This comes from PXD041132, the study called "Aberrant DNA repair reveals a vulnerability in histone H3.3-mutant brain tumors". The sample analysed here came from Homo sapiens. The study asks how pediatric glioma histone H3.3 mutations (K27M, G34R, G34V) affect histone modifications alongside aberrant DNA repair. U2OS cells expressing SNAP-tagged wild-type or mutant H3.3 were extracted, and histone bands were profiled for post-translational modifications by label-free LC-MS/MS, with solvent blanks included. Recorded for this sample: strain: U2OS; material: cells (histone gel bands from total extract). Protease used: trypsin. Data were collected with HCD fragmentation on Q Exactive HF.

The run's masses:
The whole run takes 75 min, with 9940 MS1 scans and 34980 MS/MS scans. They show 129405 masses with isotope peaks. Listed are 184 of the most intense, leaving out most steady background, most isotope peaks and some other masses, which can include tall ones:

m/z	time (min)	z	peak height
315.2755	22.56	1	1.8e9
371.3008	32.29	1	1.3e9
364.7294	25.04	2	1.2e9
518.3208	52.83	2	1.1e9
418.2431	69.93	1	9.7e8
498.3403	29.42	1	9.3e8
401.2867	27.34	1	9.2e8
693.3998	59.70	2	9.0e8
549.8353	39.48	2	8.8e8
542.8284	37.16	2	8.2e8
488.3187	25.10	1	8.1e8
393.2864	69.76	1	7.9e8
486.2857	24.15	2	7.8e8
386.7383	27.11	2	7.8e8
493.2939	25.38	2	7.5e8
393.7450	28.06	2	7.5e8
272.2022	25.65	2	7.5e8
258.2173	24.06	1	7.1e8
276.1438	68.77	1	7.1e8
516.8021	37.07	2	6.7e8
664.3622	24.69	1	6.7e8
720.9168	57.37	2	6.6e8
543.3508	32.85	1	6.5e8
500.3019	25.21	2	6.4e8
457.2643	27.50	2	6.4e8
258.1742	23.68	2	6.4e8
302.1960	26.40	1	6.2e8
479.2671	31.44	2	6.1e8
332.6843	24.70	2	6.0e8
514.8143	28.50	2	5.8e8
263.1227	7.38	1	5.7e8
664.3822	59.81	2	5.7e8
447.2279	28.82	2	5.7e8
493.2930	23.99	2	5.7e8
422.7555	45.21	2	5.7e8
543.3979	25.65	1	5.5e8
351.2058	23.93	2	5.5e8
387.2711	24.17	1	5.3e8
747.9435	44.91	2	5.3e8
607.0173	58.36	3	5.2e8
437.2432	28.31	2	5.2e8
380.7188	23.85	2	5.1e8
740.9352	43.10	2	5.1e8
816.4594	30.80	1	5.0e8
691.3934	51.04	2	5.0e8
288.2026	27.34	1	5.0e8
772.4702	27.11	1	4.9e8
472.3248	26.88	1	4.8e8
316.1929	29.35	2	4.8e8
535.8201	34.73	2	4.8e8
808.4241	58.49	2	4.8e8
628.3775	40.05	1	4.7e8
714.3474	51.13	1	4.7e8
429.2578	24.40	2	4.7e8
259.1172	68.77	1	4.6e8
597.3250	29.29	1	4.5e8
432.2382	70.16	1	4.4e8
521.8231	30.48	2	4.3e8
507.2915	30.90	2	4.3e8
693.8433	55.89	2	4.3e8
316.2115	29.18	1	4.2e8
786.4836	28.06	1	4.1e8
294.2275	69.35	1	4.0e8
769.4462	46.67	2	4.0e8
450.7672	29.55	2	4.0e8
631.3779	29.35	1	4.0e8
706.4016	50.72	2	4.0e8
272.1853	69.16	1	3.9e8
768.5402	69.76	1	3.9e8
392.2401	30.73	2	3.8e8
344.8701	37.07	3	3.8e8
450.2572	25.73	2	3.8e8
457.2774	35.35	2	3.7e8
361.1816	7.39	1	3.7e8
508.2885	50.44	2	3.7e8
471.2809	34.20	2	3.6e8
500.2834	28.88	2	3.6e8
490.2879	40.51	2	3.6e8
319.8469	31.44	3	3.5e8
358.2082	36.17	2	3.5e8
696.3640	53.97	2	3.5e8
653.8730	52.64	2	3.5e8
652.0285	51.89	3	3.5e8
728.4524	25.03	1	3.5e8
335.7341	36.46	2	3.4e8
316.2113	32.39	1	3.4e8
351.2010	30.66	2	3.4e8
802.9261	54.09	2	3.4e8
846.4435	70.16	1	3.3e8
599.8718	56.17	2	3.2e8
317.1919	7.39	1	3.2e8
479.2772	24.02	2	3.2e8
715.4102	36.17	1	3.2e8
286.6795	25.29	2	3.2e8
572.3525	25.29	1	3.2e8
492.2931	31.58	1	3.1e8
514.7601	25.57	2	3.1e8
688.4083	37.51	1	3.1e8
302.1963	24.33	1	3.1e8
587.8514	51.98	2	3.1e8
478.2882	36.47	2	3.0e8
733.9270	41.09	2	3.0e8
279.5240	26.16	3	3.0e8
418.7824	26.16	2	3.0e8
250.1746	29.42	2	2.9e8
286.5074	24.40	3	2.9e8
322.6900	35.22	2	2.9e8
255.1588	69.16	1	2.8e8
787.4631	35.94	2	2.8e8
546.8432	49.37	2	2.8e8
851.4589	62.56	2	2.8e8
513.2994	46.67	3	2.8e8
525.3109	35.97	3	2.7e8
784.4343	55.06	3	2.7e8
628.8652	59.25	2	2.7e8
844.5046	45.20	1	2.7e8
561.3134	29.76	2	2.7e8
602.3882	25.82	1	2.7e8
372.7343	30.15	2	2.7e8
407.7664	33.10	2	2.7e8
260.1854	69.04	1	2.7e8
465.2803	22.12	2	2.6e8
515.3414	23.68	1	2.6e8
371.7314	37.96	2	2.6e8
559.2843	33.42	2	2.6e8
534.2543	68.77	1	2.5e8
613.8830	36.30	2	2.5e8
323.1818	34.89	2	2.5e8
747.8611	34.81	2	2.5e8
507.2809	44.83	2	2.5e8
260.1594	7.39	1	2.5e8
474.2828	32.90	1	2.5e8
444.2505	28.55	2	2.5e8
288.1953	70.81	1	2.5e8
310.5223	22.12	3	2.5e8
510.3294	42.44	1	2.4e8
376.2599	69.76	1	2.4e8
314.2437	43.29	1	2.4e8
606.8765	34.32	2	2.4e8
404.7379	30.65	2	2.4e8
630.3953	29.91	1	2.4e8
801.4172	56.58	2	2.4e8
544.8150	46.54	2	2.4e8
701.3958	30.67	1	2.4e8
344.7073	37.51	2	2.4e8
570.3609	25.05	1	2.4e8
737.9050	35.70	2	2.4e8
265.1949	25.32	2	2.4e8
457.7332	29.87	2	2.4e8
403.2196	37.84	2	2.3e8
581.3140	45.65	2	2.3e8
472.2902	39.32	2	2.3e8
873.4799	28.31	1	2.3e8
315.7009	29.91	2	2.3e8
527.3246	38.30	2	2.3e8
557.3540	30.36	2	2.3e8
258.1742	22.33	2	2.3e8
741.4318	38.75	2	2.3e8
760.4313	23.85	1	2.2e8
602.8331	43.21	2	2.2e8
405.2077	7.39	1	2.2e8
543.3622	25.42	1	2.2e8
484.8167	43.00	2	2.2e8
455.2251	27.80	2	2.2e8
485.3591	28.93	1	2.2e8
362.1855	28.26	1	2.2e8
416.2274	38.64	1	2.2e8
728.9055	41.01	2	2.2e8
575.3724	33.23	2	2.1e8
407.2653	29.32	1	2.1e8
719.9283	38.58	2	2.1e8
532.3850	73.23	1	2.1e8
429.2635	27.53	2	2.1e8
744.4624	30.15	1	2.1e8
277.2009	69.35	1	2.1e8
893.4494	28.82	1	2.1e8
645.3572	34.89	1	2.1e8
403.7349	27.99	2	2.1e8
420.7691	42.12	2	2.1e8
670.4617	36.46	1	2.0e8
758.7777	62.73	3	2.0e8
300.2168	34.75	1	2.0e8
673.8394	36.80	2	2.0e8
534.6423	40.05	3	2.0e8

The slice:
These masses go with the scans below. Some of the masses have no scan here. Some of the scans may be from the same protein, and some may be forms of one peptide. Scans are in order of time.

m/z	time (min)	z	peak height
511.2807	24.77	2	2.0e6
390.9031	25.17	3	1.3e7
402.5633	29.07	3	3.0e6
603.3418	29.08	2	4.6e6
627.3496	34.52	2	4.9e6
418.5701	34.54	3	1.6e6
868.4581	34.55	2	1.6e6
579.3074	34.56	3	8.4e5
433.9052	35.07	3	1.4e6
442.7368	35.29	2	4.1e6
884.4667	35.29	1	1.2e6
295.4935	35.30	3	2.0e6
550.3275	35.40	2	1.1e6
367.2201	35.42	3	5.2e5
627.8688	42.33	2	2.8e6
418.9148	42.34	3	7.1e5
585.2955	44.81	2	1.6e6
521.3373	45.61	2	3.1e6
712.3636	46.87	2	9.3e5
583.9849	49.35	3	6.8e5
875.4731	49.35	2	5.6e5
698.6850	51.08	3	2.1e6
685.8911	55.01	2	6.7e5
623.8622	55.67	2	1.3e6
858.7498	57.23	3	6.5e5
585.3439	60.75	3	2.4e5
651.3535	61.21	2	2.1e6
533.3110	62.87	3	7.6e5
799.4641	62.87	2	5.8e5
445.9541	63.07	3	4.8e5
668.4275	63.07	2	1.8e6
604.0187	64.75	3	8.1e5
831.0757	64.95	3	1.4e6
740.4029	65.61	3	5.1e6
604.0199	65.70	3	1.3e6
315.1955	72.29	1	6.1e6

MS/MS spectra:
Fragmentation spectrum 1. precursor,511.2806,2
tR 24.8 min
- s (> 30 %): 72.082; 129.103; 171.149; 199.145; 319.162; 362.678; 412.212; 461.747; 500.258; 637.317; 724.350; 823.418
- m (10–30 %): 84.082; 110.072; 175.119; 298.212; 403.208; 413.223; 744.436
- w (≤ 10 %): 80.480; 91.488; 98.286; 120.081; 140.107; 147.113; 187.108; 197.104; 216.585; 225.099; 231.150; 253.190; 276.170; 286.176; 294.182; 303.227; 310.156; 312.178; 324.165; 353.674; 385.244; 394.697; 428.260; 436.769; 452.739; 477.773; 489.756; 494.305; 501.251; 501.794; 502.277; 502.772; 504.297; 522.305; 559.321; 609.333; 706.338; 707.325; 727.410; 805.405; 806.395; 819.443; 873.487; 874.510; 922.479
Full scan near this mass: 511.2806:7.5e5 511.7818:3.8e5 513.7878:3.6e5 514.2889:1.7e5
Assigned peaks: 72.08 = immonium V | 110.07 = immonium H | 171.15 = a2 | 175.12 = y1 | 187.11 = internal-VS | 197.10 = internal-SH-CO | 199.15 = b2 | 225.10 = internal-SH | 286.18 = internal-VVS | 298.21 = b3 | 310.16 = y5-H2O++ | 312.18 = y2 | 319.16 = y5++ | 324.17 = internal-VSH | 353.67 = y6-H2O++ | 362.68 = y6++ | 385.24 = b4 | 403.21 = y7-H2O++ | 412.21 = y7++ | 413.22 = y3 | 452.74 = y8-H2O++ | 461.75 = y8++ | 494.31 = a5 | 500.26 = y4 | 502.28 = prec-H2O++ | 502.77 = prec-NH3++ | 504.30 = b5-H2O | 522.31 = b5 | 609.33 = b6 | 637.32 = y5 | 706.34 = y6-H2O | 707.33 = y6-NH3 | 724.35 = y6 | 805.41 = y7-H2O | 806.40 = y7-NH3 | 823.42 = y7 | 922.48 = y8
Putative peptide: VVVSHSTHR
Posterior probability: 0.99

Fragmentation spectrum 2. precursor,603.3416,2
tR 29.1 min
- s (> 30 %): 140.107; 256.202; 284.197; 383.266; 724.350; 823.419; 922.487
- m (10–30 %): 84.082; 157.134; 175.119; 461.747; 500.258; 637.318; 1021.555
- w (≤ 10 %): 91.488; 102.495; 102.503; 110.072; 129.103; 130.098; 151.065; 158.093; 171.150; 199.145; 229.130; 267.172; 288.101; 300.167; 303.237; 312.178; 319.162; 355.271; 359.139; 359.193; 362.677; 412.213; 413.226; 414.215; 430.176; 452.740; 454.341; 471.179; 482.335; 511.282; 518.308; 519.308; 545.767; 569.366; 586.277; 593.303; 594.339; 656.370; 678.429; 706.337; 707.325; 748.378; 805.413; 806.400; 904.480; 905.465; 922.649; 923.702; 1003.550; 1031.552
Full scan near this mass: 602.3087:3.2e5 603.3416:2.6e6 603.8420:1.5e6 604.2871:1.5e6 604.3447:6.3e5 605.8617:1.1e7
Compared with scan 1, the neutral mass is about 184.12 Da heavier. Shared peaks include that scan's y5, y5++, y6, y6++, y7, y7++, y8 and y8++. Moved by the same mass: that scan's b2 to 383.27 (b3 here), b3 to 482.34 (b4 here), b4 to 569.37 (b5 here).
Assigned peaks: 110.07 = immonium H | 157.13 = a1 | 158.09 = y1-NH3 | 171.15 = internal-VV-CO | 175.12 = y1 | 199.15 = internal-VV | 256.20 = a2 | 267.17 = b2-NH3 | 284.20 = b2 | 312.18 = y2 | 319.16 = y5++ | 355.27 = a3 | 362.68 = y6++ | 383.27 = b3 | 412.21 = y7++ | 413.23 = y3 | 452.74 = y8-H2O++ | 454.34 = a4 | 461.75 = y8++ | 482.34 = b4 | 500.26 = y4 | 511.28 = y9++ | 569.37 = b5 | 594.34 = prec-H2O++ | 637.32 = y5 | 706.34 = y6-H2O | 707.33 = y6-NH3 | 724.35 = y6 | 805.41 = y7-H2O | 823.42 = y7 | 904.48 = y8-H2O | 905.47 = y8-NH3 | 922.49 = y8 | 1003.55 = y9-H2O | 1021.56 = y9
Putative peptide: K[Propionyl]VVVSHSTHR
Posterior probability: 0.85

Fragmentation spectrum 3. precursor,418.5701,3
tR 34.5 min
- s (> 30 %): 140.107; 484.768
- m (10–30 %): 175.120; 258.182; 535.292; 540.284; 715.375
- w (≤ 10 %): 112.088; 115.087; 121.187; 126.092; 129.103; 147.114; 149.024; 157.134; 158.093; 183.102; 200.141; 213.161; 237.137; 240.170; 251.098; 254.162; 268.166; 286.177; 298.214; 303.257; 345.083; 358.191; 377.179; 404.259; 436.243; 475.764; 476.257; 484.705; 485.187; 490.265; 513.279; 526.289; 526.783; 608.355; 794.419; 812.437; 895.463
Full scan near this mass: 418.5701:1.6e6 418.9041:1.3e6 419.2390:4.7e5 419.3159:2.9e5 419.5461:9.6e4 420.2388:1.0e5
Assigned peaks: 112.09 = immonium R-NH3 | 157.13 = a1 | 158.09 = y1-NH3 | 175.12 = y1 | 254.16 = internal-PR | 258.18 = a2 | 268.17 = b2-H2O | 286.18 = b2 | 358.19 = y6++ | 377.18 = y3 | 436.24 = y7++ | 475.76 = y8-H2O++ | 476.26 = y8-NH3++ | 484.77 = y8++ | 490.27 = y4 | 526.29 = y9-H2O++ | 526.78 = y9-NH3++ | 535.29 = y9++ | 715.38 = y6
Putative peptide: K[Propionyl]TPRPQLSDR
Posterior probability: 0.85
Alternative assignments: [Propionyl]-KTPRPQLSDR (0.05)
The doubt is over which residue is modified.

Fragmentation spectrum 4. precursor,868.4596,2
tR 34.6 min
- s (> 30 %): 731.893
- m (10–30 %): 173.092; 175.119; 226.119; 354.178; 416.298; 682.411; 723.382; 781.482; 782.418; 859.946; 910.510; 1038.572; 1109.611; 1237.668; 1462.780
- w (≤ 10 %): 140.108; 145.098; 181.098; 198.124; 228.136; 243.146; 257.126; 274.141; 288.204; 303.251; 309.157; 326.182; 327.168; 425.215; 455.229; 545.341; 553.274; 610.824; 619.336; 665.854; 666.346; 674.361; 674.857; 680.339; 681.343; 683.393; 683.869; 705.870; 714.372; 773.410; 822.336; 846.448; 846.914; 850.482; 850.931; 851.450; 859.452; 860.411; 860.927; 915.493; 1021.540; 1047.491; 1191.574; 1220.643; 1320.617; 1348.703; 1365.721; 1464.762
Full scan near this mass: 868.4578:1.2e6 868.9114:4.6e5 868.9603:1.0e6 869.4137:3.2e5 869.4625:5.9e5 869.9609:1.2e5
Assigned peaks: 145.10 = a2 | 173.09 = b2 | 175.12 = y1 | 198.12 = internal-PQ-CO | 226.12 = internal-PQ | 257.13 = internal-QQ | 274.14 = b3 | 288.20 = y2 | 309.16 = internal-TPQ-H2O | 327.17 = internal-TPQ | 354.18 = internal-PQQ | 416.30 = y3 | 425.22 = internal-PQQA | 455.23 = internal-TPQQ | 545.34 = y4 | 553.27 = internal-PQQAQ | 610.82 = y10-NH3++ | 619.34 = y10++ | 674.36 = y11-H2O++ | 674.86 = y11-NH3++ | 680.34 = b7-H2O | 723.38 = y12-NH3++ | 731.89 = y12++ | 773.41 = y13-H2O++ | 782.42 = y13++ | 859.45 = prec-H2O++ | 859.95 = prec-NH3++ | 910.51 = y7 | 1021.54 = y8-NH3 | 1038.57 = y8 | 1109.61 = y9 | 1191.57 = b11 | 1220.64 = y10-NH3 | 1237.67 = y10 | 1320.62 = b12 | 1348.70 = y11-NH3 | 1365.72 = y11 | 1462.78 = y12
Putative peptide: TATPQQAQEVHEKLR
Posterior probability: 0.99

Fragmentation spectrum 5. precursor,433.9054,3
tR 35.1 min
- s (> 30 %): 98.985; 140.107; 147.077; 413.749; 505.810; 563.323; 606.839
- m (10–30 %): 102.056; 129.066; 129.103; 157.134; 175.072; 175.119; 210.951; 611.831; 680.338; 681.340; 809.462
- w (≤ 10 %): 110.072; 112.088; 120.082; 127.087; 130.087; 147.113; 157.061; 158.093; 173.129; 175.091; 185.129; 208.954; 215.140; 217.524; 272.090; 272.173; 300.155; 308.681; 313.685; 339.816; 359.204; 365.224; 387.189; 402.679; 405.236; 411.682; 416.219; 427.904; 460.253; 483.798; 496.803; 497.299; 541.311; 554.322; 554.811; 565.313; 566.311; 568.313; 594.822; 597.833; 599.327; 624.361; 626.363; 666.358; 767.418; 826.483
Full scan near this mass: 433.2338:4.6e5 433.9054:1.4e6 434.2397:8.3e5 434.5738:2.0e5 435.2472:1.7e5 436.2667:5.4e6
Assigned peaks: 112.09 = immonium R-NH3 | 147.08 = a2 | 157.06 = b2-H2O | 158.09 = y1-NH3 | 175.07 = b2 | 175.12 = y1 | 272.09 = b3-H2O | 300.16 = internal-DK[Propionyl] | 308.68 = y5++ | 359.20 = y3 | 365.22 = y6++ | 387.19 = internal-SDK[Propionyl] | 405.24 = y7-NH3++ | 413.75 = y7++ | 427.90 = prec-H2O+++ | 460.25 = y4 | 496.80 = y8-H2O++ | 497.30 = y8-NH3++ | 505.81 = y8++ | 554.32 = y9-H2O++ | 554.81 = y9-NH3++ | 563.32 = y9++ | 597.83 = y10-H2O++ | 599.33 = y5-NH3 | 606.84 = y10++ | 809.46 = y7-NH3 | 826.48 = y7
Putative peptide: SSDK[Propionyl]PIRTPSR
Posterior probability: 0.90

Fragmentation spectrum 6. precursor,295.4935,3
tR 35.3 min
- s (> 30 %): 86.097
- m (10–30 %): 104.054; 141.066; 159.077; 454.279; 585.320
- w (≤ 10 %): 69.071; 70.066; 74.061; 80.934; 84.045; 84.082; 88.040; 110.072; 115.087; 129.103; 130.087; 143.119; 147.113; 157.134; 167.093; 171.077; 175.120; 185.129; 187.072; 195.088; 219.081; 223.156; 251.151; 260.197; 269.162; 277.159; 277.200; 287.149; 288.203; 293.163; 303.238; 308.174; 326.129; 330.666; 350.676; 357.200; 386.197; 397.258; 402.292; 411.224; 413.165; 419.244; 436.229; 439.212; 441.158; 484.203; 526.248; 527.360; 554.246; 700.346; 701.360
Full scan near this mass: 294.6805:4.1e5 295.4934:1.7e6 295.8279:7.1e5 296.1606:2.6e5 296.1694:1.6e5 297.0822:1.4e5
Assigned peaks: 74.06 = y1++ | 84.08 = immonium K-NH3 | 86.10 = immonium L/I | 88.04 = immonium D | 104.05 = immonium M | 110.07 = immonium H | 129.10 = y1-H2O | 130.09 = y1-NH3 | 147.11 = y1 | 157.13 = a2 | 159.08 = internal-AD-CO | 167.09 = internal-GH-CO | 185.13 = b2 | 187.07 = internal-AD | 195.09 = internal-GH | 223.16 = internal-HL-CO | 251.15 = internal-HL | 260.20 = y2 | 293.16 = y5++ | 308.17 = internal-GHL | 326.13 = internal-MGH | 350.68 = y6++ | 386.20 = y7++ | 397.26 = y3 | 439.21 = internal-MGHL | 441.16 = internal-DMGH | 454.28 = y4 | 585.32 = y5 | 700.35 = y6
Putative peptide: IADMGHLK
Posterior probability: 0.99

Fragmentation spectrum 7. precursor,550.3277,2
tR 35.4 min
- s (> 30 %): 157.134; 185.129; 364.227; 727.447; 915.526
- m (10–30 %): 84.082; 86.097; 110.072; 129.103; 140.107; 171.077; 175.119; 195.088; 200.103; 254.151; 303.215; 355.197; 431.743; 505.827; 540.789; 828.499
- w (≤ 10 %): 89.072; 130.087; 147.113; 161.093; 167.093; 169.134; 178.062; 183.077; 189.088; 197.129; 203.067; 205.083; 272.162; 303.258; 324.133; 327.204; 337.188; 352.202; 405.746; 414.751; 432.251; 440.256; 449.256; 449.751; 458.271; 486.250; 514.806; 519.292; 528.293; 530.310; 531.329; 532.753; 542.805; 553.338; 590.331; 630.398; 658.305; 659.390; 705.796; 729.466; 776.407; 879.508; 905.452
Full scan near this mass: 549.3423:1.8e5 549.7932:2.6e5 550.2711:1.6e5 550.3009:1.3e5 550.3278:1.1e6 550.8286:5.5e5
Assigned peaks: 84.08 = immonium K-NH3 | 86.10 = immonium L/I | 157.13 = a2 | 161.09 = internal-ST-CO | 169.13 = internal-PV-CO | 171.08 = internal-ST-H2O | 175.12 = y1 | 185.13 = b2 | 189.09 = internal-ST | 197.13 = internal-PV | 254.15 = b3-H2O | 272.16 = b3 | 303.22 = y2 | 355.20 = b4-H2O | 364.23 = y6++ | 405.75 = y7-H2O++ | 414.75 = y7++ | 432.25 = y3 | 449.26 = y8-H2O++ | 449.75 = y8-NH3++ | 458.27 = y8++ | 514.81 = y9++ | 531.33 = y4 | 553.34 = internal-PVVEK | 630.40 = y5 | 727.45 = y6 | 828.50 = y7 | 915.53 = y8
Putative peptide: ALSTPVVEKR
Posterior probability: 0.99

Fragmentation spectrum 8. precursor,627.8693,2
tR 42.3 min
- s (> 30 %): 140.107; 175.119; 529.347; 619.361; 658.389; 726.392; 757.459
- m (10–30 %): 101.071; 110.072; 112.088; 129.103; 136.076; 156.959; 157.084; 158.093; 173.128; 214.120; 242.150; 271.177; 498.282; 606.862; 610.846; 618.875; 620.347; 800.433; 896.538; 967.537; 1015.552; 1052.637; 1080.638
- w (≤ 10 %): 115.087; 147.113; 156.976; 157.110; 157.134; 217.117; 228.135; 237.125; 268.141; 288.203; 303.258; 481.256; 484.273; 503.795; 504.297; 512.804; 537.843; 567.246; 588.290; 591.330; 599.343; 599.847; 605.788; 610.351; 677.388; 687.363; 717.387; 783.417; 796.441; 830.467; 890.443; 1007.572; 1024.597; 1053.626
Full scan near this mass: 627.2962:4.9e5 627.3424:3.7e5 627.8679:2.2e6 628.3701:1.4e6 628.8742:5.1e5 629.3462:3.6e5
Assigned peaks: 101.07 = immonium Q | 112.09 = immonium R-NH3 | 157.11 = y1-H2O | 158.09 = y1-NH3 | 175.12 = y1 | 214.12 = b3 | 228.14 = internal-VQ | 242.15 = internal-GK[Propionyl] | 271.18 = y2-NH3 | 288.20 = y2 | 481.26 = b5-NH3 | 484.27 = b9++ | 498.28 = b5 | 512.80 = y8-NH3++ | 529.35 = y4 | 619.36 = prec-NH3++ | 658.39 = y5 | 726.39 = b7 | 757.46 = y6 | 783.42 = b8 | 896.54 = y7-NH3 | 967.54 = b9 | 1024.60 = y8-NH3
Putative peptide: GGVQRVEGK[Propionyl]LR
Posterior probability: 0.90

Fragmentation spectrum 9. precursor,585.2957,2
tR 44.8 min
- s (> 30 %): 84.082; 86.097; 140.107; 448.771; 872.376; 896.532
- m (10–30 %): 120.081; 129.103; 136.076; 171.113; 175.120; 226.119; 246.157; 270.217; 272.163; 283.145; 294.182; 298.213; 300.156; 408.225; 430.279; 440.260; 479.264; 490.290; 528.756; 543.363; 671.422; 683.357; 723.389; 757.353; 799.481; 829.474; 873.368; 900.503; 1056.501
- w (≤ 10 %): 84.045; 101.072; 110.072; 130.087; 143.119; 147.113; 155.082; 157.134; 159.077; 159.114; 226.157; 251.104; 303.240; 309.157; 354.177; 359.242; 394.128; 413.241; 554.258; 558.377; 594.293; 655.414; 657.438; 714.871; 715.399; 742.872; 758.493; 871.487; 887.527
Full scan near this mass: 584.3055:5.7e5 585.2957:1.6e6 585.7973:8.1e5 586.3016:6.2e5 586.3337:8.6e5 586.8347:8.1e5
Assigned peaks: 84.08 = immonium K-NH3 | 86.10 = immonium L/I | 120.08 = immonium F | 129.10 = y1-H2O | 130.09 = y1-NH3 | 136.08 = immonium Y | 147.11 = y1 | 270.22 = a2 | 294.18 = y2 | 298.21 = b2 | 394.13 = internal-DYD | 408.23 = y3 | 413.24 = b3 | 479.26 = y4 | 528.76 = y8++ | 594.29 = y5 | 757.35 = y6 | 872.38 = y7 | 1056.50 = y8
Putative peptide: IK[Propionyl]DYDANFK
Posterior probability: 0.90

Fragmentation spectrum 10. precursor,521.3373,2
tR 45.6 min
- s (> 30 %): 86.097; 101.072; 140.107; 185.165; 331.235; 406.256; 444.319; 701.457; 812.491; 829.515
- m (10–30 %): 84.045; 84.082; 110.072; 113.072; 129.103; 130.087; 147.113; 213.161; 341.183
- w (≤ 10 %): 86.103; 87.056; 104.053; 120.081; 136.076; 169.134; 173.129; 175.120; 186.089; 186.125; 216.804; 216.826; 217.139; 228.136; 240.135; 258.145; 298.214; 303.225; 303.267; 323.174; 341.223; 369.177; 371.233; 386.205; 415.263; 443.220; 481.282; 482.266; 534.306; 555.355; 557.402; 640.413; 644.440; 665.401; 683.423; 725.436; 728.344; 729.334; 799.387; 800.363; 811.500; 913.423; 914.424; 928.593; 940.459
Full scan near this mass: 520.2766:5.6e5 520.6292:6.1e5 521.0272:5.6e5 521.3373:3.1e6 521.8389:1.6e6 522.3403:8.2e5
Assigned peaks: 84.05 = immonium Q-NH3 | 84.08 = immonium K-NH3 | 86.10 = immonium L/I | 101.07 = immonium Q | 129.10 = y1-H2O | 130.09 = y1-NH3 | 147.11 = y1 | 185.17 = a2 | 186.09 = internal-QG | 213.16 = b2 | 228.14 = internal-VQ | 240.14 = internal-GSI-H2O | 258.15 = internal-GSI | 298.21 = internal-LK[Propionyl] | 331.24 = y2 | 341.22 = b3 | 371.23 = internal-GSIL | 386.21 = internal-QGSI | 406.26 = y7-H2O++ | 415.26 = y7++ | 444.32 = y3 | 557.40 = y4 | 644.44 = y5 | 701.46 = y6 | 811.50 = y7-H2O | 812.49 = y7-NH3 | 829.52 = y7 | 928.59 = y8
Putative peptide: LVQGSILK[Propionyl]K
Posterior probability: 0.90

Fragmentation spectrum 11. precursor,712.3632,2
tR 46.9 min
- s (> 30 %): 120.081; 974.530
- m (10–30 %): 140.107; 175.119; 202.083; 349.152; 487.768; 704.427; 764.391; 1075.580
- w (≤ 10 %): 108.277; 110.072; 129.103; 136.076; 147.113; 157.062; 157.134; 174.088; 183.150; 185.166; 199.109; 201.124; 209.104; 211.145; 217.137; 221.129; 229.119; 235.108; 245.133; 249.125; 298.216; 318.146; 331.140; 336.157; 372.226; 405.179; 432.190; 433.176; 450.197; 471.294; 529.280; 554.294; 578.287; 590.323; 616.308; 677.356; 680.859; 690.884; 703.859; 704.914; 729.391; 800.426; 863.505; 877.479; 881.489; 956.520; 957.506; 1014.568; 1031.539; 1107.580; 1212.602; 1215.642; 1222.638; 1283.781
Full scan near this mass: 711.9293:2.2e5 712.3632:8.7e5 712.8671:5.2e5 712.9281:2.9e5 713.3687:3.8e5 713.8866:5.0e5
Assigned peaks: 120.08 = immonium F | 174.09 = a2 | 175.12 = y1 | 183.15 = internal-PL-CO | 199.11 = internal-TP | 201.12 = internal-LS | 202.08 = b2 | 211.15 = internal-PL | 221.13 = internal-FT-CO | 235.11 = internal-SF | 249.13 = internal-FT | 318.15 = internal-SFT-H2O | 331.14 = b3-H2O | 336.16 = internal-SFT | 349.15 = b3 | 372.23 = y3-NH3 | 432.19 = b4-H2O | 433.18 = b4-NH3 | 450.20 = b4 | 487.77 = y9++ | 529.28 = y10-H2O++ | 590.32 = y5 | 677.36 = y6 | 703.86 = prec-NH3++ | 764.39 = y7 | 877.48 = y8 | 956.52 = y9-H2O | 957.51 = y9-NH3 | 974.53 = y9 | 1075.58 = y10 | 1222.64 = y11
Putative peptide: NSFTPLSSSNTIR
Posterior probability: 0.99

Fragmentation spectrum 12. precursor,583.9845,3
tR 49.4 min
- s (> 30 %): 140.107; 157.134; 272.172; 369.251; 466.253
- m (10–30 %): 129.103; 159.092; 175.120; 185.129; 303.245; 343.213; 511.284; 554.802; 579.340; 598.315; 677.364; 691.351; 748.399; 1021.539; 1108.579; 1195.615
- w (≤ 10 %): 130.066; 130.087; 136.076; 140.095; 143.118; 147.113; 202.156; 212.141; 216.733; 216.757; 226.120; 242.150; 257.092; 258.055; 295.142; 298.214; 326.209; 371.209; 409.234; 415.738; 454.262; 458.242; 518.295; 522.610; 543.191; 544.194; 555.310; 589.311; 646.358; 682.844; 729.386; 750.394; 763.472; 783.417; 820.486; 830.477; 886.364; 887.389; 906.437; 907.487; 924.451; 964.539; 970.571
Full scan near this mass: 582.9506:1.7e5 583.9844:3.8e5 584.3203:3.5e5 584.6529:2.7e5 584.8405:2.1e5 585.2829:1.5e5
Assigned peaks: 157.13 = a2 | 159.09 = immonium W | 175.12 = y1 | 185.13 = b2 | 242.15 = internal-GK[Propionyl] | 272.17 = y2 | 298.21 = internal-LK[Propionyl] | 343.21 = internal-K[Propionyl]W-CO | 369.25 = b3 | 371.21 = internal-K[Propionyl]W | 409.23 = y3 | 454.26 = y8++ | 458.24 = internal-K[Propionyl]WS | 466.25 = y4 | 511.28 = y10++ | 522.61 = y14+++ | 554.80 = y11++ | 579.34 = y5 | 589.31 = y12-H2O++ | 598.32 = y12++ | 682.84 = y13-NH3++ | 691.35 = y13++ | 729.39 = b6 | 763.47 = y6 | 783.42 = y14++ | 820.49 = y7 | 964.54 = y9 | 1108.58 = y11 | 1195.62 = y12
Putative peptide: ALK[Propionyl]WSSGGSGK[Propionyl]LGHPR
Posterior probability: 0.90

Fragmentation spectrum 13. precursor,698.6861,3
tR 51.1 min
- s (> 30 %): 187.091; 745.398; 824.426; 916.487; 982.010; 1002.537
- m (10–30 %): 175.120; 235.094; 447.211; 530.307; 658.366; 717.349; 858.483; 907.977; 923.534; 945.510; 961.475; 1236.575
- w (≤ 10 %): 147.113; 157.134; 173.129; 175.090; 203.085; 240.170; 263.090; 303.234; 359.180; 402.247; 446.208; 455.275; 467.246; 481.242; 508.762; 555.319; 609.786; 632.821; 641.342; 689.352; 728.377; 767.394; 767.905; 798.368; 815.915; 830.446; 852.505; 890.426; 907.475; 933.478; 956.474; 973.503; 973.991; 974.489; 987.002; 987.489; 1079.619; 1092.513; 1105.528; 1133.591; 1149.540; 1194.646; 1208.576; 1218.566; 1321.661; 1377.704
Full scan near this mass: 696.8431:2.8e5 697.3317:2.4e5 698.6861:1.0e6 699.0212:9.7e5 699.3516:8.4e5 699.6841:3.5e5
Assigned peaks: 175.12 = y1 | 235.09 = a2 | 263.09 = b2 | 359.18 = b5++ | 402.25 = y3 | 447.21 = b3 | 455.28 = internal-K[Propionyl]NR | 481.24 = b7++ | 530.31 = y4 | 609.79 = b10-H2O++ | 641.34 = y5-NH3 | 658.37 = y5 | 689.35 = y12++ | 717.35 = b5 | 728.38 = y6-NH3 | 745.40 = y6 | 815.92 = y14-NH3++ | 824.43 = y14++ | 858.48 = y7 | 907.48 = y15-H2O++ | 907.98 = y15-NH3++ | 916.49 = y15++ | 933.48 = a7 | 945.51 = y8 | 961.48 = b7 | 973.50 = y16-NH3++ | 982.01 = y16++ | 1002.54 = y9 | 1092.51 = b8 | 1149.54 = b9 | 1208.58 = a10 | 1218.57 = b10-H2O | 1236.58 = b10 | 1377.70 = y12
Putative peptide: MMK[Propionyl]NRPFMGSISQQNIR
Posterior probability: 0.90

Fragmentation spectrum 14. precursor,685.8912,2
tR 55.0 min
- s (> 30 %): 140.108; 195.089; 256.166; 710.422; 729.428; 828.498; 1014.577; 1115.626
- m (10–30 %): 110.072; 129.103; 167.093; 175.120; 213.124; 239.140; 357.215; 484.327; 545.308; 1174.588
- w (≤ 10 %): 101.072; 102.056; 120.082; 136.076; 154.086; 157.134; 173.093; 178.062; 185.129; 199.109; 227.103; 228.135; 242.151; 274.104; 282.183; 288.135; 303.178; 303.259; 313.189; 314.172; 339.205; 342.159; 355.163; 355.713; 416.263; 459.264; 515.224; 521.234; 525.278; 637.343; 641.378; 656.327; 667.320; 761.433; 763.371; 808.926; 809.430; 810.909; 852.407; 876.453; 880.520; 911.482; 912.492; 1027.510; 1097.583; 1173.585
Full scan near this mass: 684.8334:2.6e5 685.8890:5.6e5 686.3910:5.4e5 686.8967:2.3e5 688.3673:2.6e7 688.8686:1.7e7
Assigned peaks: 101.07 = immonium Q | 102.06 = immonium E | 175.12 = y1 | 239.14 = b2-NH3 | 242.15 = internal-LQ | 256.17 = b2 | 288.14 = internal-TW | 303.18 = y2 | 314.17 = internal-K[Propionyl]E | 339.21 = b3-H2O | 357.22 = b3 | 416.26 = y3 | 545.31 = y4 | 641.38 = y9-H2O++ | 729.43 = y5 | 828.50 = y6 | 1014.58 = y7 | 1115.63 = y8
Putative peptide: AK[Propionyl]TWVK[Propionyl]ELQR
Posterior probability: 0.90

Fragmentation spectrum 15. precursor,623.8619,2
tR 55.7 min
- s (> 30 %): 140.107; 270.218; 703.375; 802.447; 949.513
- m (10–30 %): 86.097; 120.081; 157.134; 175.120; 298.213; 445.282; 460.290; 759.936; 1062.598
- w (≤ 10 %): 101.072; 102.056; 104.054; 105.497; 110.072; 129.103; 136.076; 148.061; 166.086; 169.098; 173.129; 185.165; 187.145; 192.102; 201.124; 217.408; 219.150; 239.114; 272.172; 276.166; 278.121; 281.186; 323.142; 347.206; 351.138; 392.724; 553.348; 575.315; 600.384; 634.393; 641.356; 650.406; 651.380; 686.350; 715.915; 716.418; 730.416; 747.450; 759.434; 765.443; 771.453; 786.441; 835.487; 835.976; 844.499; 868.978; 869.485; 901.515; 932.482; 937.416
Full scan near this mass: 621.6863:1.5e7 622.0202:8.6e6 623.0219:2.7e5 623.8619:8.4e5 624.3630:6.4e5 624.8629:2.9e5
Assigned peaks: 86.10 = immonium L/I | 101.07 = immonium Q | 120.08 = immonium F | 157.13 = a1 | 175.12 = y1 | 270.22 = a2 | 276.17 = y2 | 281.19 = b2-NH3 | 298.21 = b2 | 347.21 = y3 | 392.72 = y7-H2O++ | 445.28 = b3 | 460.29 = y4 | 575.32 = y5 | 686.35 = y6-NH3 | 703.38 = y6 | 802.45 = y7 | 932.48 = y8-NH3 | 949.51 = y8 | 1062.60 = y9
Putative peptide: K[Propionyl]LFVQDLATR
Posterior probability: 0.90

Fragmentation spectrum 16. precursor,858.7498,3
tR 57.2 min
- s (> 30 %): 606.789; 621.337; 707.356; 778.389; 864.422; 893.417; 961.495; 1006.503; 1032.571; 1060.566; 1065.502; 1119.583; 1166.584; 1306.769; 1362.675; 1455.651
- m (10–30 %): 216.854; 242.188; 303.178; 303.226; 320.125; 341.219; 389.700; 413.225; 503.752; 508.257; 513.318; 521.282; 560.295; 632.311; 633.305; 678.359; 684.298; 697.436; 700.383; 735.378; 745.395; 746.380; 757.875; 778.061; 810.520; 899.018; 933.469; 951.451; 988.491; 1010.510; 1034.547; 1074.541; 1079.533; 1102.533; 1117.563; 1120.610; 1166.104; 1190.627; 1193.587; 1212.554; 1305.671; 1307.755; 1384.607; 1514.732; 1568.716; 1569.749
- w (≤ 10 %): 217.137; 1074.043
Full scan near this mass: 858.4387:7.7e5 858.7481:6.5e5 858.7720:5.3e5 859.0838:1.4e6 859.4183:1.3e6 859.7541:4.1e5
Assigned peaks: 320.13 = internal-FGD | 389.70 = y7++ | 503.75 = y9++ | 508.26 = b4 | 521.28 = y4 | 560.30 = y10++ | 606.79 = b11++ | 621.34 = b5 | 632.31 = y5-H2O | 633.31 = y5-NH3 | 678.36 = b6 | 684.30 = b13-NH3++ | 707.36 = y6 | 735.38 = b7 | 746.38 = y14-H2O++ | 778.39 = y7 | 864.42 = b8 | 893.42 = y8 | 951.45 = b9 | 988.49 = y9-H2O | 1006.50 = y9 | 1065.50 = b10 | 1119.58 = y10 | 1190.63 = y11 | 1212.55 = b11 | 1305.67 = y12 | 1362.68 = y13 | 1384.61 = b13 | 1455.65 = b14 | 1568.72 = b15
Putative peptide: HGK[Propionyl]ELGGESNFGDALLDAGESMKR
Posterior probability: 0.90

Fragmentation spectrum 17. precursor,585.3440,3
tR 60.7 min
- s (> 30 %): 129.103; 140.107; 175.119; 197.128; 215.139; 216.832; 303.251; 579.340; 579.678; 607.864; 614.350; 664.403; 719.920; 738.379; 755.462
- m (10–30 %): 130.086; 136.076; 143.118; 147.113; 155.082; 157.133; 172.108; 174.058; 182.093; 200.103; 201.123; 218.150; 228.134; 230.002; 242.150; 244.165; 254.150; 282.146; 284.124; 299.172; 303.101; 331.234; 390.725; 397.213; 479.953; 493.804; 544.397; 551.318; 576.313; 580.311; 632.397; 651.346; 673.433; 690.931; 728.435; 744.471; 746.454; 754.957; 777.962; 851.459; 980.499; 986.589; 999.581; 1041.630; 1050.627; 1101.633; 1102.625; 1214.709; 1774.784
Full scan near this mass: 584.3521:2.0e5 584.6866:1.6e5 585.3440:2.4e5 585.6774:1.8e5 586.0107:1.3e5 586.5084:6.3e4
Assigned peaks: 172.11 = a2 | 175.12 = y1 | 182.09 = b2-H2O | 200.10 = b2 | 282.15 = b3-NH3 | 299.17 = b3 | 493.80 = y8++ | 544.40 = y4 | 551.32 = y9++ | 579.34 = prec-H2O+++ | 579.68 = prec-NH3+++ | 607.86 = y10++ | 664.40 = y11++ | 673.43 = y5 | 719.92 = y12-NH3++ | 728.44 = y12++ | 744.47 = y6 | 777.96 = y13++ | 986.59 = y8 | 1101.63 = y9 | 1214.71 = y10
Putative peptide: QAVQILDELAEKLKR
Posterior probability: 0.99

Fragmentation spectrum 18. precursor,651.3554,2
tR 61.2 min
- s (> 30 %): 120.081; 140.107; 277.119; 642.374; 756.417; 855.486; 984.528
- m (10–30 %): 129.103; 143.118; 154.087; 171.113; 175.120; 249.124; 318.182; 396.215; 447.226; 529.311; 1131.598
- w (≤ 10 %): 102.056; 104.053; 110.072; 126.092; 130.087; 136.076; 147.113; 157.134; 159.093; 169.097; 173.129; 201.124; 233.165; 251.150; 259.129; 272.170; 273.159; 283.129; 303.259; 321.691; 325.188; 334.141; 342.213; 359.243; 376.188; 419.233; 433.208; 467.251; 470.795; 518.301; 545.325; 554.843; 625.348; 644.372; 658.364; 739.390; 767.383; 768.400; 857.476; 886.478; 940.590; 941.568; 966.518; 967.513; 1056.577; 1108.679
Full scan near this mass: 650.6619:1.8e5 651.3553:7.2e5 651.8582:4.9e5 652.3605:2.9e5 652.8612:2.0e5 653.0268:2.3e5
Assigned peaks: 102.06 = immonium E | 120.08 = immonium F | 143.12 = a2 | 159.09 = immonium W | 171.11 = b2 | 175.12 = y1 | 249.12 = internal-FE-CO | 277.12 = internal-FE | 318.18 = b3 | 342.21 = y2-NH3 | 359.24 = y2 | 376.19 = internal-FEV | 419.23 = a4 | 447.23 = b4 | 545.33 = y3 | 625.35 = y4-NH3 | 642.37 = y4 | 756.42 = y5 | 855.49 = y6 | 966.52 = y7-H2O | 967.51 = y7-H2O isotope | 984.53 = y7 | 1131.60 = y8
Putative peptide: GLFEVNPWK[Propionyl]R
Posterior probability: 0.90

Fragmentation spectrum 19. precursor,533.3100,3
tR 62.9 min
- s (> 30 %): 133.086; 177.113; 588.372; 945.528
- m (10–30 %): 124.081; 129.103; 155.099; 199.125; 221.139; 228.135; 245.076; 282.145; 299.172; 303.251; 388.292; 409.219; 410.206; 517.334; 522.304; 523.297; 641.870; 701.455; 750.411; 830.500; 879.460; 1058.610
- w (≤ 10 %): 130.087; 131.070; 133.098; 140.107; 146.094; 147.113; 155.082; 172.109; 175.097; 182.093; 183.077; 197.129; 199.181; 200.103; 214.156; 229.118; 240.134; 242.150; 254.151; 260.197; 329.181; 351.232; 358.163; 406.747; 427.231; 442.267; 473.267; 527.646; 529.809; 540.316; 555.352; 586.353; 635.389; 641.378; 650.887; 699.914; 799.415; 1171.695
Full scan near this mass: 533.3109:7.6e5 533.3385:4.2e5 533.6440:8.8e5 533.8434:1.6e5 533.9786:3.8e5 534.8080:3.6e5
Compared with scan 17, this peptide measures about 156.10 Da lighter. The peaks in common include scan 17's b2 and b3. Shifted by that mass: that scan's y4 to 388.29 (y3 here), y5 to 517.33 (y4 here), y6 to 588.37 (y5 here), y8 to 830.50 (y7 here), y9 to 945.53 (y8 here).
Assigned peaks: 129.10 = y1-H2O | 130.09 = y1-NH3 | 147.11 = y1 | 172.11 = a2 | 182.09 = b2-H2O | 183.08 = b2-NH3 | 200.10 = b2 | 214.16 = internal-QI-CO | 228.14 = internal-VQ | 229.12 = internal-LD | 242.15 = internal-QI | 245.08 = internal-DE | 260.20 = y2 | 282.15 = b3-NH3 | 299.17 = b3 | 329.18 = internal-AEK | 351.23 = y6++ | 358.16 = internal-LDE | 388.29 = y3 | 406.75 = y7-H2O++ | 409.22 = b4-H2O | 410.21 = b4-NH3 | 427.23 = b4 | 442.27 = internal-LAEK | 473.27 = y8++ | 517.33 = y4 | 522.30 = b5-H2O | 529.81 = y9++ | 540.32 = b5 | 586.35 = y10++ | 588.37 = y5 | 635.39 = b6-H2O | 641.38 = y11-H2O++ | 641.87 = y11-NH3++ | 699.91 = y12++ | 701.46 = y6 | 750.41 = b7-H2O | 830.50 = y7 | 879.46 = b8-H2O | 945.53 = y8 | 1058.61 = y9 | 1171.70 = y10
Putative peptide: QAVQILDELAEKLK
Posterior probability: 0.99

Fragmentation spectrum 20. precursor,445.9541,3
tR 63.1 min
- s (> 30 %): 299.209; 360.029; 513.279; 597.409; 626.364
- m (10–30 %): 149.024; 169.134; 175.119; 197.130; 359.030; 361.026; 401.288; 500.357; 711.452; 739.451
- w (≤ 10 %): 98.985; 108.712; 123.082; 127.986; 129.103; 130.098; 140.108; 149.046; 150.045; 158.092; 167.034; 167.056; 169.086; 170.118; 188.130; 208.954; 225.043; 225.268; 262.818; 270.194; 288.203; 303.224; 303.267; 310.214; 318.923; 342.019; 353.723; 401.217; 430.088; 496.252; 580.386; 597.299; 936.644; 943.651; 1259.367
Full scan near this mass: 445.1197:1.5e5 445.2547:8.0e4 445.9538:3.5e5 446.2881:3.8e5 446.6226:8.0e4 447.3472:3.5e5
Assigned peaks: 158.09 = y1-NH3 | 169.13 = internal-PV-CO | 175.12 = y1 | 197.13 = internal-PV | 270.19 = b2 | 288.20 = y2 | 299.21 = y5++ | 310.21 = internal-IPV | 401.29 = y3 | 496.25 = b4-NH3 | 500.36 = y4 | 513.28 = b4 | 580.39 = y5-NH3 | 597.41 = y5 | 626.36 = b5 | 711.45 = a6 | 739.45 = b6
Putative peptide: RIQDLIPVLLR
Posterior probability: 0.99

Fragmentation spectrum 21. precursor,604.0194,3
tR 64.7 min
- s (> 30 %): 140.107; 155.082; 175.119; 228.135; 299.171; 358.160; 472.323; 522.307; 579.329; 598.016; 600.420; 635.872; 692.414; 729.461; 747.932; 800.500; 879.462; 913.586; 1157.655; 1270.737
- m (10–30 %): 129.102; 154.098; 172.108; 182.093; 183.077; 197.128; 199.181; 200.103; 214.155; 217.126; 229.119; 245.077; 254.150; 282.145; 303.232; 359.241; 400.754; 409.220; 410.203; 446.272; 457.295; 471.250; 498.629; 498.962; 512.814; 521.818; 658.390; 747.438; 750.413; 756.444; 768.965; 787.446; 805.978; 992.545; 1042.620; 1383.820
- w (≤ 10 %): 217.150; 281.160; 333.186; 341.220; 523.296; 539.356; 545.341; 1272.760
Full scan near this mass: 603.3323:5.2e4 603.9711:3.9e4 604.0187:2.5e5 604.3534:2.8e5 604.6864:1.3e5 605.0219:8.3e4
Relative to scan 17, the neutral mass is about 56.03 Da heavier. Shared peaks include that scan's b2, b3 and y1. Shifted by that mass, divided by the ion's charge: scan 17's y4 to 600.42, y5 to 729.46, y6 to 800.50, y8 to 1042.62, y8++ to 521.82.
Assigned peaks: 172.11 = a2 | 175.12 = y1 | 182.09 = b2-H2O | 183.08 = b2-NH3 | 200.10 = b2 | 228.14 = internal-VQ | 229.12 = internal-LD | 245.08 = internal-DE | 281.16 = b3-H2O | 282.15 = b3-NH3 | 299.17 = b3 | 341.22 = internal-VQI | 358.16 = internal-LDE | 359.24 = y2 | 400.75 = y6++ | 409.22 = b4-H2O | 410.20 = b4-NH3 | 457.30 = y7++ | 472.32 = y3 | 512.81 = y8-H2O++ | 521.82 = y8++ | 522.31 = b5-H2O | 579.33 = y9++ | 598.02 = prec-H2O+++ | 600.42 = y4 | 635.87 = y10++ | 692.41 = y11++ | 729.46 = y5 | 747.44 = y12-H2O++ | 747.93 = y12-NH3++ | 750.41 = b7-H2O | 756.44 = y12++ | 800.50 = y6 | 805.98 = y13++ | 879.46 = b8-H2O | 913.59 = y7 | 992.55 = b9-H2O | 1042.62 = y8 | 1157.66 = y9 | 1270.74 = y10 | 1383.82 = y11
Putative peptide: QAVQILDELAEKLK[Propionyl]R
Posterior probability: 0.90

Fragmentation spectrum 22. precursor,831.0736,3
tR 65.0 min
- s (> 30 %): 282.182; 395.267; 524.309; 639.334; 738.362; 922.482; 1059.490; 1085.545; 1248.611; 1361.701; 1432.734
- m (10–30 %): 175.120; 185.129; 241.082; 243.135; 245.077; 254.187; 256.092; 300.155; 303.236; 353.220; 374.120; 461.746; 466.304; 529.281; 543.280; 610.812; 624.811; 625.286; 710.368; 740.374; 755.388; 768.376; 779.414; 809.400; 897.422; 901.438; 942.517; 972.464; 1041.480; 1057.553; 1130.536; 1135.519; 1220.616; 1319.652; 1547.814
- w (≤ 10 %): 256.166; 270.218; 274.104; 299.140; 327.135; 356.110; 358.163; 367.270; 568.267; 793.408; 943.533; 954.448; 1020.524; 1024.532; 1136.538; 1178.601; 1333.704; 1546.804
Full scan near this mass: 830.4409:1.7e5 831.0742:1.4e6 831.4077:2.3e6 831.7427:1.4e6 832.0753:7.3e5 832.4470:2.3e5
Assigned peaks: 185.13 = b2 | 243.14 = internal-IE | 245.08 = internal-ED | 254.19 = internal-PK[Propionyl]-CO | 274.10 = y3-H2O | 282.18 = internal-PK[Propionyl] | 299.14 = internal-YY-CO | 300.16 = b3 | 327.14 = internal-YY | 353.22 = internal-APK[Propionyl] | 356.11 = internal-EDE-H2O | 358.16 = internal-IED | 374.12 = internal-EDE | 395.27 = internal-PK[Propionyl]I | 461.75 = b8++ | 466.30 = internal-LAPK[Propionyl] | 524.31 = internal-PK[Propionyl]IE | 543.28 = b9++ | 624.81 = b10++ | 625.29 = b6 | 639.33 = internal-PK[Propionyl]IED | 710.37 = a7 | 738.36 = b7 | 768.38 = internal-PK[Propionyl]IEDE | 922.48 = b8 | 1041.48 = y9-H2O | 1057.55 = a9 | 1059.49 = y9 | 1085.55 = b9 | 1130.54 = y10 | 1220.62 = a10 | 1248.61 = b10 | 1333.70 = a11 | 1361.70 = b11 | 1432.73 = b12
Putative peptide: IADMGHLK[Propionyl]YYLAPK[Propionyl]IEDEEGS
Posterior probability: 0.40

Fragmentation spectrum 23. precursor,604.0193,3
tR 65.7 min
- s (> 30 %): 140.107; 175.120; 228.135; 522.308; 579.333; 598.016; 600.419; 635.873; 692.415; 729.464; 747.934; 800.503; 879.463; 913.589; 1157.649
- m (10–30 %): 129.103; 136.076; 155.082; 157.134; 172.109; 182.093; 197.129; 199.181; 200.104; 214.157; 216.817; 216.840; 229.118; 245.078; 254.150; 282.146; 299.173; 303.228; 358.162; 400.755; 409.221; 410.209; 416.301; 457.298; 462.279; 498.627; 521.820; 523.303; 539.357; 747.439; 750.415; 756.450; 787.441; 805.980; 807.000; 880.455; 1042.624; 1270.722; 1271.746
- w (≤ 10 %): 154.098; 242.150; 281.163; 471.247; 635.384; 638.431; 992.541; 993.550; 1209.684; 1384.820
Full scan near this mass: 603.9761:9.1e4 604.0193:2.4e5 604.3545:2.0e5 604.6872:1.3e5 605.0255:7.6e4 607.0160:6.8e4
The same precursor as scan 21. A modification may sit on another residue here, which would move the fragments between the two sites. The peaks in common include scan 21's y8++, y9, y9++, y10, y10++, y11++, y12++ and y13++.
Assigned peaks: 172.11 = a2 | 175.12 = y1 | 182.09 = b2-H2O | 200.10 = b2 | 214.16 = internal-QI-CO | 228.14 = internal-VQ | 229.12 = internal-LD | 242.15 = internal-QI | 245.08 = internal-DE | 281.16 = b3-H2O | 282.15 = b3-NH3 | 299.17 = b3 | 358.16 = internal-LDE | 400.76 = y6++ | 409.22 = b4-H2O | 410.21 = b4-NH3 | 416.30 = y3 | 457.30 = y7++ | 471.25 = internal-ILDE | 521.82 = y8++ | 522.31 = b5-H2O | 579.33 = y9++ | 598.02 = prec-H2O+++ | 600.42 = y4 | 635.38 = b6-H2O | 635.87 = y10++ | 692.42 = y11++ | 729.46 = y5 | 747.44 = y12-H2O++ | 747.93 = y12-NH3++ | 750.42 = b7-H2O | 756.45 = y12++ | 800.50 = y6 | 805.98 = y13++ | 879.46 = b8-H2O | 880.46 = b8-NH3 | 913.59 = y7 | 992.54 = b9-H2O | 993.55 = b9-H2O isotope | 1042.62 = y8 | 1157.65 = y9 | 1270.72 = y10
Putative peptide: QAVQILDELAEK[Propionyl]LKR
Posterior probability: 0.85

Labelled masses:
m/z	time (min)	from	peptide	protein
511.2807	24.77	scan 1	VVVSHSTHR	EIF3M
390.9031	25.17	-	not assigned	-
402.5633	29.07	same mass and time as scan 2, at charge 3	K[Propionyl]VVVSHSTHR	EIF3M
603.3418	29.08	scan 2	K[Propionyl]VVVSHSTHR	EIF3M
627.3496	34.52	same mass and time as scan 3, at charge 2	K[Propionyl]TPRPQLSDR (site uncertain)	COQ8B
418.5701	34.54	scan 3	K[Propionyl]TPRPQLSDR (site uncertain)	COQ8B
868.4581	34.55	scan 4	TATPQQAQEVHEKLR	TPI1
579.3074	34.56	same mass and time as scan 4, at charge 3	TATPQQAQEVHEKLR	TPI1
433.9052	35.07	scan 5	SSDK[Propionyl]PIRTPSR	SH3GL1
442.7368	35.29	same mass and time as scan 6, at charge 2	IADMGHLK	PCNA
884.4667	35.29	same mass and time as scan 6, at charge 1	IADMGHLK	PCNA
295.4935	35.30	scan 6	IADMGHLK	PCNA
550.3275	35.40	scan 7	ALSTPVVEKR	GTF2E2
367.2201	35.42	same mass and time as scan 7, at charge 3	ALSTPVVEKR	GTF2E2
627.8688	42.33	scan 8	GGVQRVEGK[Propionyl]LR	GET4
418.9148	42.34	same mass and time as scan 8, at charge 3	GGVQRVEGK[Propionyl]LR	GET4
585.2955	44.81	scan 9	IK[Propionyl]DYDANFK	MRPL45
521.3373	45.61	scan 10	LVQGSILK[Propionyl]K	PCNA
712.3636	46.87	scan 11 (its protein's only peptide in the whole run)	NSFTPLSSSNTIR	PFKFB2 (rests on one peptide)
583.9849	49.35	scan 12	ALK[Propionyl]WSSGGSGK[Propionyl]LGHPR	GET4
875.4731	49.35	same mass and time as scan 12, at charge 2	ALK[Propionyl]WSSGGSGK[Propionyl]LGHPR	GET4
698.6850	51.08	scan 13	MMK[Propionyl]NRPFMGSISQQNIR	PIH1D1
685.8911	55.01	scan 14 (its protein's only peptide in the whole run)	AK[Propionyl]TWVK[Propionyl]ELQR	RAB5B (rests on one peptide)
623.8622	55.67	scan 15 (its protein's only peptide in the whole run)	K[Propionyl]LFVQDLATR	KIF5B (rests on one peptide)
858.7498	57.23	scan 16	HGK[Propionyl]ELGGESNFGDALLDAGESMKR	SH3GL1
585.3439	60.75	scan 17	QAVQILDELAEKLKR	SH3GL1
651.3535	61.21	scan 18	GLFEVNPWK[Propionyl]R	APMAP
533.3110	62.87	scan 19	QAVQILDELAEKLK	SH3GL1
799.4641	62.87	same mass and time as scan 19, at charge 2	QAVQILDELAEKLK	SH3GL1
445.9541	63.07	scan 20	RIQDLIPVLLR	COQ8B
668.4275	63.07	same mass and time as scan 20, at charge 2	RIQDLIPVLLR	COQ8B
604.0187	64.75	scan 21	QAVQILDELAEKLK[Propionyl]R	SH3GL1
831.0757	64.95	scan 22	IADMGHLK[Propionyl]YYLAPK[Propionyl]IEDEEGS (only a guess)	PCNA, if the peptide is right
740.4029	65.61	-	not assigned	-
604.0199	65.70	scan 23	QAVQILDELAEK[Propionyl]LKR	SH3GL1
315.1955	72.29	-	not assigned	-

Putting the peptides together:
- Scans 1 and 2: 2 peptides of Eukaryotic translation initiation factor 3 subunit M (EIF3M, Q7L2H7). These scans cover residues 331-340 of its 374 residues.
- Scans 3 and 20: 2 peptides of Atypical kinase COQ8B, mitochondrial (COQ8B, Q96D53). These scans cover residues 69-78 and 465-475 of its 544 residues.
- Scans 5, 16, 17, 19, 21 and 23: 4 peptides of Endophilin-A2 (SH3GL1, Q99961). These scans cover residues 100-123, 228-242 and 291-301 of its 368 residues.
- Scans 6 and 10: 2 peptides of Proliferating cell nuclear antigen (PCNA, P12004). These scans cover residues 6-14 and 241-248 of its 261 residues. Scan 22 may belong here too.
- Scans 8 and 12: 2 peptides of Golgi to ER traffic protein 4 homolog (GET4, Q7L5D6). These scans cover residues 21-31 and 129-144 of its 327 residues.